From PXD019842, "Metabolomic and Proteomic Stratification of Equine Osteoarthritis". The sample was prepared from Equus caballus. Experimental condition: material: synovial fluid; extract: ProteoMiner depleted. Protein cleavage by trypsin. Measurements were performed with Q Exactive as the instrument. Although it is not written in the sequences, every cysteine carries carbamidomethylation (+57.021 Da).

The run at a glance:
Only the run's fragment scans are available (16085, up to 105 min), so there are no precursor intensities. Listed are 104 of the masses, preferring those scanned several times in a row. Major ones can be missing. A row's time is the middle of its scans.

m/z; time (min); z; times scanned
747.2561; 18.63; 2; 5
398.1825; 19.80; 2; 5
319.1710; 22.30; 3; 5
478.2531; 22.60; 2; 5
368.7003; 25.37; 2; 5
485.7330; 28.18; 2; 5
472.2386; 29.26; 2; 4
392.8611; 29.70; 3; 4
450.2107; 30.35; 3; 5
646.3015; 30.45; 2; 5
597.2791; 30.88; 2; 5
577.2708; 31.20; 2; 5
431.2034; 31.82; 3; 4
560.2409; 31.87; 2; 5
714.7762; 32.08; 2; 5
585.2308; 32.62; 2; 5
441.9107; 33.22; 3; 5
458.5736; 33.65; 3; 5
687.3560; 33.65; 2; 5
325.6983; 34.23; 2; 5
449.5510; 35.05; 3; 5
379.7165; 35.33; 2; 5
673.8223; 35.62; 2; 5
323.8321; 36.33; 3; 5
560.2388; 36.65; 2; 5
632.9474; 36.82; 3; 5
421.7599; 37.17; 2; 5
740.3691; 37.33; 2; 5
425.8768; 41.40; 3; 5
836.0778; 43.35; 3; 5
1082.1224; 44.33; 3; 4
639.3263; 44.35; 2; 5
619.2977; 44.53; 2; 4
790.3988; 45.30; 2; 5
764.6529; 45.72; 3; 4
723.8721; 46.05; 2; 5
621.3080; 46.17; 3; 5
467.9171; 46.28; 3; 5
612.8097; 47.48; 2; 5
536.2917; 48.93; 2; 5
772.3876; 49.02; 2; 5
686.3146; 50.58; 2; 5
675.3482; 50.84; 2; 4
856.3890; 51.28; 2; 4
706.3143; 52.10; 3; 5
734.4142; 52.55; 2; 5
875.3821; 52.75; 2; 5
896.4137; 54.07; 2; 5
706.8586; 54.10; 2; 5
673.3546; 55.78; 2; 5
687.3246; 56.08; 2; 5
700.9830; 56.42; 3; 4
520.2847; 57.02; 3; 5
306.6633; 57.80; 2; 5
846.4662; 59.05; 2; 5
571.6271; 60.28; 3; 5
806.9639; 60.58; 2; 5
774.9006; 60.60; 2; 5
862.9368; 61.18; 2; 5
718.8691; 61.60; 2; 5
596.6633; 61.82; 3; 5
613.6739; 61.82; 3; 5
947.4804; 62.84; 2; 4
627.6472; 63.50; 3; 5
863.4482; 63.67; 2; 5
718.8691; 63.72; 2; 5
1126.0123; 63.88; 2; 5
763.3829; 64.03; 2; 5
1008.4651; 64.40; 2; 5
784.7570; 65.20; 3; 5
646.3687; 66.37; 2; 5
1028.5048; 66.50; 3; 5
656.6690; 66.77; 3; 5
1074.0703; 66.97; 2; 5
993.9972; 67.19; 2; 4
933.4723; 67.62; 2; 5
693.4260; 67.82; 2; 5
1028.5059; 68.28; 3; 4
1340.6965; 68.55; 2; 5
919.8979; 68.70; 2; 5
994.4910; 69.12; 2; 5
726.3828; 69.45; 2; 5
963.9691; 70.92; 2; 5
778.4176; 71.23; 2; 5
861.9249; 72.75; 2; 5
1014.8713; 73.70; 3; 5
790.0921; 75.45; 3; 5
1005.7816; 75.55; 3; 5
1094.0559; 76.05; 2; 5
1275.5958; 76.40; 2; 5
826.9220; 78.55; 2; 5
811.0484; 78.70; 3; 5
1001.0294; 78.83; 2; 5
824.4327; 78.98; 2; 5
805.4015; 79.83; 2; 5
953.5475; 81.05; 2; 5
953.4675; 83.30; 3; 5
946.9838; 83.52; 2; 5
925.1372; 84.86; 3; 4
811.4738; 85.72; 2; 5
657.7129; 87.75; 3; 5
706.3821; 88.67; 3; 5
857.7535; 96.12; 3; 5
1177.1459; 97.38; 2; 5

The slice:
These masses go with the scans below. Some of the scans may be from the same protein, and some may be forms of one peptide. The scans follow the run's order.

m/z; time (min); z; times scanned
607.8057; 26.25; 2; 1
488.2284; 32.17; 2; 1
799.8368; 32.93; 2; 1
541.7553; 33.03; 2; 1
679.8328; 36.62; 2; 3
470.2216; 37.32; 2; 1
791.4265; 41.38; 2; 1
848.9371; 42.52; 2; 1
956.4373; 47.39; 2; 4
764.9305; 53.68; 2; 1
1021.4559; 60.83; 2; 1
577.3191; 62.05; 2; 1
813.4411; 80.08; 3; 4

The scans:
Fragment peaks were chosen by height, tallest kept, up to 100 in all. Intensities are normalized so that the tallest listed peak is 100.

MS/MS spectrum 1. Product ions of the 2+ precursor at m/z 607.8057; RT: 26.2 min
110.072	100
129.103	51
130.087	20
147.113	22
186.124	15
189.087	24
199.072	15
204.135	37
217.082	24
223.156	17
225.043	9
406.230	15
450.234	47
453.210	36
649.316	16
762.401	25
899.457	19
Candidate: DTVHIQDTTGK (confident)
Source protein: Fibrinogen gamma chain (FGG, F6W2Y1)
Annotation:
147.113 → y1
204.135 → y2
406.230 → y4
649.316 → y6
762.401 → y7
899.457 → y8
450.234 → y8^2
217.082 → b2
453.210 → b4
129.103 → y1-H2O
130.087 → y1-NH3
186.124 → y2-H2O
199.072 → b2-H2O
189.087 → a2
110.072 → imm H

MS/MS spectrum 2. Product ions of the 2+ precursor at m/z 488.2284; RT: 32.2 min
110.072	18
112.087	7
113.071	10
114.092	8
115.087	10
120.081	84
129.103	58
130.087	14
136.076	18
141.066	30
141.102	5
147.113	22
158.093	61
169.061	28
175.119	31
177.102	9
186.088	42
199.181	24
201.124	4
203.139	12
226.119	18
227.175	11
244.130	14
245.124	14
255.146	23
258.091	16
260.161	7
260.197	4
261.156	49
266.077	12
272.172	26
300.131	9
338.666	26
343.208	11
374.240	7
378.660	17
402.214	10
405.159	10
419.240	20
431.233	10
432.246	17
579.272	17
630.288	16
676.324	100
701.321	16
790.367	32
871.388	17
Candidate: NANPCFPR (confident)
Source protein: Cartilage oligomeric matrix protein (COMP, F6U3D3)
Annotation:
175.119 → y1
272.172 → y2
419.240 → y3
579.272 → y4
676.324 → y5
338.666 → y5^2
790.367 → y6
186.088 → b2
300.131 → b3
255.146 → y2-NH3
402.214 → y3-NH3
169.061 → b2-NH3
158.093 → a2
258.091 → int. PC
405.159 → int. PCF
112.087 → imm R-NH3
120.081 → imm F

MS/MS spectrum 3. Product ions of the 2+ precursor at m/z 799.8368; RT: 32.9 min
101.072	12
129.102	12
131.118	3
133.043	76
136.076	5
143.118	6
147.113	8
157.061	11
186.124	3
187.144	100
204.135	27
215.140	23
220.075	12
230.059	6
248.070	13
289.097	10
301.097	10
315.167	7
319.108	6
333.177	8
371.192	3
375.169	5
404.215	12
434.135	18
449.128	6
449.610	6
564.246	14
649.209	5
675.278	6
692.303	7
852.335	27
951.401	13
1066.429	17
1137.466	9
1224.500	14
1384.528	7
Candidate: TLCSADVCQCAEGK (confident)
Source protein: C4a anaphylatoxin (LOC100059239, A0A9L0R7H5)
Annotation:
147.113 → y1
204.135 → y2
333.177 → y3
404.215 → y4
564.246 → y5
692.303 → y6
852.335 → y7
951.401 → y8
1066.429 → y9
1137.466 → y10
1224.500 → y11
1384.528 → y12
215.140 → b2
375.169 → b3
129.102 → y1-H2O
186.124 → y2-H2O
315.167 → y3-H2O
675.278 → y6-NH3
187.144 → a2
220.075 → int. CS-CO
230.059 → int. CS-H2O
248.070 → int. CS
289.097 → int. CQ
301.097 → int. CSA-H2O
319.108 → int. CSA
434.135 → int. CSAD
449.128 → int. CQC
101.072 → imm Q
133.043 → imm C(cam)

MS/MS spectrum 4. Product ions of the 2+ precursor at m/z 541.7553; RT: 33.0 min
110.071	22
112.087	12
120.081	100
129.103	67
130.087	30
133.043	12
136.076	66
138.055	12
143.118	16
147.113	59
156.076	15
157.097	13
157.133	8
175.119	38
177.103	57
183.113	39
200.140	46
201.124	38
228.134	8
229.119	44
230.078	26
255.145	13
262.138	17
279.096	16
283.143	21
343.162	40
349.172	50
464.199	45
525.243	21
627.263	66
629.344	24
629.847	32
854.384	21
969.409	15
Candidate: LDNIYDSDK (confident)
Source protein: Apolipoprotein B (APOB, A0A3Q2HRX3)
Annotation:
147.113 → y1
262.138 → y2
349.172 → y3
464.199 → y4
627.263 → y5
854.384 → y7
969.409 → y8
229.119 → b2
343.162 → b3
129.103 → y1-H2O
130.087 → y1-NH3
201.124 → a2
200.140 → int. NI-CO
228.134 → int. NI
230.078 → int. DN
279.096 → int. YD
136.076 → imm Y

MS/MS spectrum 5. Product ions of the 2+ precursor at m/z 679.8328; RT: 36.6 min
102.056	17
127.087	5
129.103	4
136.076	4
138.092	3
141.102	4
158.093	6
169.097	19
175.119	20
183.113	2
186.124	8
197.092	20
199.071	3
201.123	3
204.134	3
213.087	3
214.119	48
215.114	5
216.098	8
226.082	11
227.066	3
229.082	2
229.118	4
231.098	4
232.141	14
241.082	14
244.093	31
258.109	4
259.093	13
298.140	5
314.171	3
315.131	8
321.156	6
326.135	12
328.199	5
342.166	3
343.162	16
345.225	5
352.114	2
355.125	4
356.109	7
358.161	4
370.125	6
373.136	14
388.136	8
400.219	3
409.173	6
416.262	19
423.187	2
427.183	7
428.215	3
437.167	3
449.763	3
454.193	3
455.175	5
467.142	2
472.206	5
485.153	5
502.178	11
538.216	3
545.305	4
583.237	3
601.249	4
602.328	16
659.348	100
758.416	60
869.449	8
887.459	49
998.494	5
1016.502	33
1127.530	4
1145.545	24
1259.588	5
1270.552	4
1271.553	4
Candidate: VNEEEVGGEALGR (confident)
Source protein: Hemoglobin subunit beta (HBB, P02062) (or a close relative)
Annotation:
175.119 → y1
232.141 → y2
345.225 → y3
416.262 → y4
545.305 → y5
602.328 → y6
659.348 → y7
758.416 → y8
887.459 → y9
1016.502 → y10
1145.545 → y11
1259.588 → y12
214.119 → b2
343.162 → b3
472.206 → b4
601.249 → b5
1127.530 → b11
158.093 → y1-NH3
215.114 → y2-NH3
328.199 → y3-NH3
869.449 → y9-H2O
998.494 → y10-H2O
197.092 → b2-NH3
326.135 → b3-NH3
454.193 → b4-H2O
455.175 → b4-NH3
583.237 → b5-H2O
186.124 → a2
201.123 → int. EV-CO
216.098 → int. NE-CO
226.082 → int. NE-H2O
229.118 → int. EV
231.098 → int. EE-CO
241.082 → int. EE-H2O
244.093 → int. NE
258.109 → int. GEA
259.093 → int. EE
314.171 → int. EAL
315.131 → int. GGEA
355.125 → int. NEE-H2O
358.161 → int. EEV
370.125 → int. EEE-H2O
373.136 → int. NEE
388.136 → int. EEE
502.178 → int. NEEE
102.056 → imm E

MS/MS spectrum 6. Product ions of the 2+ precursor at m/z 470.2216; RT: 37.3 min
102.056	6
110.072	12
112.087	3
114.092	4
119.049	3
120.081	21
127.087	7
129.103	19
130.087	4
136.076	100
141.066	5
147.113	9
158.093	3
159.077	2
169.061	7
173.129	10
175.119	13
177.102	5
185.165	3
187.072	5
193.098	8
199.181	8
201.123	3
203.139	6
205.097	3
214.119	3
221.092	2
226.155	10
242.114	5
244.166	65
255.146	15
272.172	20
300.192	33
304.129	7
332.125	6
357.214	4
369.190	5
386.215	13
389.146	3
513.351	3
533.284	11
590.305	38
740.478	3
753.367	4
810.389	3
Candidate: EGYGFNPR (confident)
Source protein: Apolipoprotein B (APOB, A0A3Q2HRX3)
Annotation:
175.119 → y1
272.172 → y2
386.215 → y3
533.284 → y4
590.305 → y5
753.367 → y6
810.389 → y7
187.072 → b2
158.093 → y1-NH3
255.146 → y2-NH3
369.190 → y3-NH3
169.061 → b2-H2O
332.125 → b3-H2O
389.146 → b4-H2O
102.056 → a1
159.077 → a2
177.102 → int. GF-CO
193.098 → int. GY-CO
205.097 → int. GF
221.092 → int. GY
112.087 → imm R-NH3
120.081 → imm F
136.076 → imm Y

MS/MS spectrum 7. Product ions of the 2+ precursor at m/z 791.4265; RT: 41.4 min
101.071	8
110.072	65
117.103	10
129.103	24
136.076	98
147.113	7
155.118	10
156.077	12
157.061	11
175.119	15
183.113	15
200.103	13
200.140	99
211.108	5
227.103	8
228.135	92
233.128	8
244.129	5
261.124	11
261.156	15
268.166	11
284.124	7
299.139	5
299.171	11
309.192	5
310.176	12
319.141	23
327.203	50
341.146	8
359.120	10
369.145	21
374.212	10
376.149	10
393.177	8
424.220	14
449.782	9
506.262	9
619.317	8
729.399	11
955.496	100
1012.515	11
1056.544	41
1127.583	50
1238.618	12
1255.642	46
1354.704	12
Candidate: NLVQATPENIQQAR (confident)
Source protein: Inter-alpha-trypsin inhibitor heavy chain H3 (ITIH3, F7AE68)
Annotation:
175.119 → y1
374.212 → y3
729.399 → y6
955.496 → y8
1056.544 → y9
1127.583 → y10
1255.642 → y11
1354.704 → y12
228.135 → b2
327.203 → b3
1238.618 → y11-NH3
619.317 → y11-H2O^2
211.108 → b2-NH3
309.192 → b3-H2O
310.176 → b3-NH3
200.140 → a2
200.103 → int. QA
227.103 → int. PE
299.171 → int. VQA
341.146 → int. PEN
101.071 → imm Q

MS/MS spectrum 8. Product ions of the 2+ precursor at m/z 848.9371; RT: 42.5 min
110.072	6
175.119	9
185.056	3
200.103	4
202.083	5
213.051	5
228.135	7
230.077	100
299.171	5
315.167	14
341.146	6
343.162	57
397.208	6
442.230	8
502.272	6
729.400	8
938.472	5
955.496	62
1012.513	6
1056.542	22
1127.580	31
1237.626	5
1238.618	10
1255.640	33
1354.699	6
Relative to scan 7, the neutral mass is about 115.02 Da heavier. Shared peaks include scan 7's y1, y6, y8, y9, y10, y11 and y12. Shifted by that mass: scan 7's b2 to 343.162 (b3 here), b3 to 442.230 (b4 here).
Candidate: DNLVQATPENIQQAR (confident)
Source protein: Inter-alpha-trypsin inhibitor heavy chain H3 (ITIH3, F7AE68)
Annotation:
175.119 → y1
502.272 → y4
729.400 → y6
955.496 → y8
1056.542 → y9
1127.580 → y10
1255.640 → y11
1354.699 → y12
230.077 → b2
343.162 → b3
442.230 → b4
938.472 → y8-NH3
1237.626 → y11-H2O
1238.618 → y11-NH3
213.051 → b2-NH3
202.083 → a2
315.167 → a3
200.103 → int. QA
228.135 → int. NL
299.171 → int. VQA
341.146 → int. PEN

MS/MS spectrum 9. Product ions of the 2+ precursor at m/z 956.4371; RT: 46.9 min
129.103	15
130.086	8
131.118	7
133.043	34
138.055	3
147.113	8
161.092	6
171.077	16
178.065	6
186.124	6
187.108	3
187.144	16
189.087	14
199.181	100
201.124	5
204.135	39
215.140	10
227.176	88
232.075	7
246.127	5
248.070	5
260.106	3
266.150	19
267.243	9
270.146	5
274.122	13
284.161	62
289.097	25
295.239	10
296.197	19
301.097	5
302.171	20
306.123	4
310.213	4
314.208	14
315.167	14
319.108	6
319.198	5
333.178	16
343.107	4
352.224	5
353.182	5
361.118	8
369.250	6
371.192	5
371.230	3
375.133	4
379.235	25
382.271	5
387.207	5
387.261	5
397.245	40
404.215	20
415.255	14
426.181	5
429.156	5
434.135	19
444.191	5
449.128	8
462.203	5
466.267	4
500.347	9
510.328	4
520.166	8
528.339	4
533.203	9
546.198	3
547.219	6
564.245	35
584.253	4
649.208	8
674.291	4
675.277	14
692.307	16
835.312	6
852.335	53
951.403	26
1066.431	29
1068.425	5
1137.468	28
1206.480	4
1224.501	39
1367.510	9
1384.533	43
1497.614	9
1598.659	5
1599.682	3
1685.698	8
Relative to scan 3, the neutral mass is about 313.20 Da heavier. Shared peaks include scan 3's y5, y6, y7, y8, y9, y10, y11 and y12. Moved by the same mass: scan 3's b2 to 528.339 (b5 here).
Candidate: LLSTLCSADVCQCAEGK (confident)
Source protein: C4a anaphylatoxin (LOC100059239, A0A9L0R7H5)
Annotation:
147.113 → y1
204.135 → y2
333.178 → y3
404.215 → y4
564.245 → y5
692.307 → y6
852.335 → y7
951.403 → y8
1066.431 → y9
1137.468 → y10
1224.501 → y11
1384.533 → y12
1497.614 → y13
1598.659 → y14
1685.698 → y15
227.176 → b2
314.208 → b3
415.255 → b4
528.339 → b5
129.103 → y1-H2O
130.086 → y1-NH3
186.124 → y2-H2O
187.108 → y2-NH3
315.167 → y3-H2O
547.219 → y5-NH3
674.291 → y6-H2O
675.277 → y6-NH3
835.312 → y7-NH3
1206.480 → y11-H2O
1367.510 → y12-NH3
296.197 → b3-H2O
397.245 → b4-H2O
510.328 → b5-H2O
199.181 → a2
387.261 → a4
500.347 → a5
161.092 → int. ST-CO
171.077 → int. ST-H2O
187.144 → int. TL-CO
189.087 → int. ST
201.124 → int. LS
215.140 → int. TL
232.075 → int. CA
246.127 → int. LC-CO
248.070 → int. CS
260.106 → int. VC
274.122 → int. LC
284.161 → int. LST-H2O
289.097 → int. CQ
301.097 → int. CSA-H2O
302.171 → int. LST
319.108 → int. CSA
343.107 → int. CAE-H2O
361.118 → int. CAE
375.133 → int. DVC
434.135 → int. CSAD
449.128 → int. CQC
462.203 → int. STLC
520.166 → int. CQCA
133.043 → imm C(cam)

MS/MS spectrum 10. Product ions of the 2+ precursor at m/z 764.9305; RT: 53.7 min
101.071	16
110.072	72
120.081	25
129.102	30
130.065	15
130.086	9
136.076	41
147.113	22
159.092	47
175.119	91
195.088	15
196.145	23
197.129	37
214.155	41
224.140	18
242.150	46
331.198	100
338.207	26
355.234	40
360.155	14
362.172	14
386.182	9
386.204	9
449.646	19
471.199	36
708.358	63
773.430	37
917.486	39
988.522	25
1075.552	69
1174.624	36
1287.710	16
Candidate: QLLVSAGSPYPAVAR (confident)
Source protein: C4a anaphylatoxin (LOC100059239, A0A9L0R7H5)
Annotation:
175.119 → y1
773.430 → y7
917.486 → y9
988.522 → y10
1075.552 → y11
1174.624 → y12
1287.710 → y13
242.150 → b2
355.234 → b3
224.140 → b2-H2O
338.207 → b3-NH3
101.071 → a1
214.155 → a2
136.076 → imm Y

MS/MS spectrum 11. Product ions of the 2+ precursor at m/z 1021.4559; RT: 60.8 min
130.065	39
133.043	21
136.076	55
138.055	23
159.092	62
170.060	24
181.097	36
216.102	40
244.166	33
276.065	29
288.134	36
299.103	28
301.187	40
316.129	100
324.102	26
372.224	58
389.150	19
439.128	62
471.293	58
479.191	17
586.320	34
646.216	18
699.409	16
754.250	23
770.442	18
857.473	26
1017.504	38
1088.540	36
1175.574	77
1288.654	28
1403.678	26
Candidate: WEYCDISACSALDVAGPK (confident)
Source protein: Factor VII-activating protease (HABP2, A0A5F5PJC3)
Annotation:
244.166 → y2
301.187 → y3
372.224 → y4
471.293 → y5
586.320 → y6
699.409 → y7
770.442 → y8
857.473 → y9
1017.504 → y10
1088.540 → y11
1175.574 → y12
1288.654 → y13
1403.678 → y14
316.129 → b2
479.191 → b3
754.250 → b5
288.134 → a2
276.065 → int. CD
324.102 → int. YC
389.150 → int. CDI
439.128 → int. YCD
133.043 → imm C(cam)
136.076 → imm Y
159.092 → imm W

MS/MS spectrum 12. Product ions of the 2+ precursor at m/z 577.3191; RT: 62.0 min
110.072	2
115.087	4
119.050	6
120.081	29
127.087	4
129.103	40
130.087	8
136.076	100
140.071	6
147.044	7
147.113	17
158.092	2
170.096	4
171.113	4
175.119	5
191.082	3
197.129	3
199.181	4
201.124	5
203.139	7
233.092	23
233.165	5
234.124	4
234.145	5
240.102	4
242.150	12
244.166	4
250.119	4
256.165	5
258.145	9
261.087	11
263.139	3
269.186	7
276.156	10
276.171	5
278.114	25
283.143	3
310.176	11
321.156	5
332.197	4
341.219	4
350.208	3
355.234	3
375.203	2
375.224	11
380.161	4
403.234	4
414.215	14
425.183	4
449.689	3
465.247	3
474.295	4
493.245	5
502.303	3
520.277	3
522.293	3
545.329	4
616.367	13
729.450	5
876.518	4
Candidate: YNFIAAVVEK (confident)
Source protein: HtrA serine peptidase 4 (HTRA4, F6QQ32)
Annotation:
147.113 → y1
276.156 → y2
375.224 → y3
474.295 → y4
545.329 → y5
616.367 → y6
729.450 → y7
876.518 → y8
278.114 → b2
425.183 → b3
129.103 → y1-H2O
130.087 → y1-NH3
258.145 → y2-H2O
261.087 → b2-NH3
250.119 → a2
171.113 → int. AV
242.150 → int. AAV
256.165 → int. IAA
332.197 → int. FIA
341.219 → int. AAVV
355.234 → int. IAAV
375.203 → int. NFI
403.234 → int. FIAA
120.081 → imm F
136.076 → imm Y

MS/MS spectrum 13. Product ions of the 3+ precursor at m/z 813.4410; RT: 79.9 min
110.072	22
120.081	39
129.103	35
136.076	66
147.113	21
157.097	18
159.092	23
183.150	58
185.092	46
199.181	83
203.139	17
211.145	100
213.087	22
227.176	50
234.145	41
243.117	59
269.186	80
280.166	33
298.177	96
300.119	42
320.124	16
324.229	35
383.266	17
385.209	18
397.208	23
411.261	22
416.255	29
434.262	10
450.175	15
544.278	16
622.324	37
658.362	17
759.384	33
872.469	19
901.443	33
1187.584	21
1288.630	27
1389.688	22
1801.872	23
Candidate: LLSPLLPDSLTTWEIHGMSLSK (confident)
Source protein: C4a anaphylatoxin (LOC100059239, A0A9L0R7H5)
Annotation:
147.113 → y1
234.145 → y2
434.262 → y4
622.324 → y6
759.384 → y7
872.469 → y8
1187.584 → y10
1288.630 → y11
1389.688 → y12
1801.872 → y16
901.443 → y16^2
227.176 → b2
411.261 → b4
129.103 → y1-H2O
416.255 → y4-H2O
199.181 → a2
383.266 → a4
280.166 → int. LSP-H2O
298.177 → int. LSP
300.119 → int. PDS
324.229 → int. PLL
110.072 → imm H
159.092 → imm W

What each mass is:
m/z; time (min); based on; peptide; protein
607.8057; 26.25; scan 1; DTVHIQDTTGK; FGG
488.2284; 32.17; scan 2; NANPCFPR; COMP
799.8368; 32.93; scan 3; TLCSADVCQCAEGK; C4a anaphylatoxin (A0A9L0R7H5)
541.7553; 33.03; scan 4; LDNIYDSDK; APOB
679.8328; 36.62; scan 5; VNEEEVGGEALGR; HBB (or a close relative)
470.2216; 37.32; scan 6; EGYGFNPR; APOB
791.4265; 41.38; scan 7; NLVQATPENIQQAR; ITIH3
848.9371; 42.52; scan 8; DNLVQATPENIQQAR; ITIH3
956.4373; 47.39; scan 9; LLSTLCSADVCQCAEGK; C4a anaphylatoxin (A0A9L0R7H5)
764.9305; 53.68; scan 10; QLLVSAGSPYPAVAR; C4a anaphylatoxin (A0A9L0R7H5)
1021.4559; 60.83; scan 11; WEYCDISACSALDVAGPK; HABP2
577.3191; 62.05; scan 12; YNFIAAVVEK; HTRA4
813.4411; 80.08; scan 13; LLSPLLPDSLTTWEIHGMSLSK; C4a anaphylatoxin (A0A9L0R7H5)

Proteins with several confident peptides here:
- Scans 3, 9, 10 and 13: 4 peptides of C4a anaphylatoxin (LOC100059239, A0A9L0R7H5). These scans cover residues 444-458, 794-815 and 1578-1594 of its 1744 residues.
- Scans 4 and 6: 2 peptides of Apolipoprotein B (APOB, A0A3Q2HRX3). These scans cover residues 96-103 and 1764-1772 of its 4562 residues.
- Scans 7 and 8: 2 peptides of Inter-alpha-trypsin inhibitor heavy chain H3 (ITIH3, F7AE68). These scans cover residues 327-341 of its 884 residues.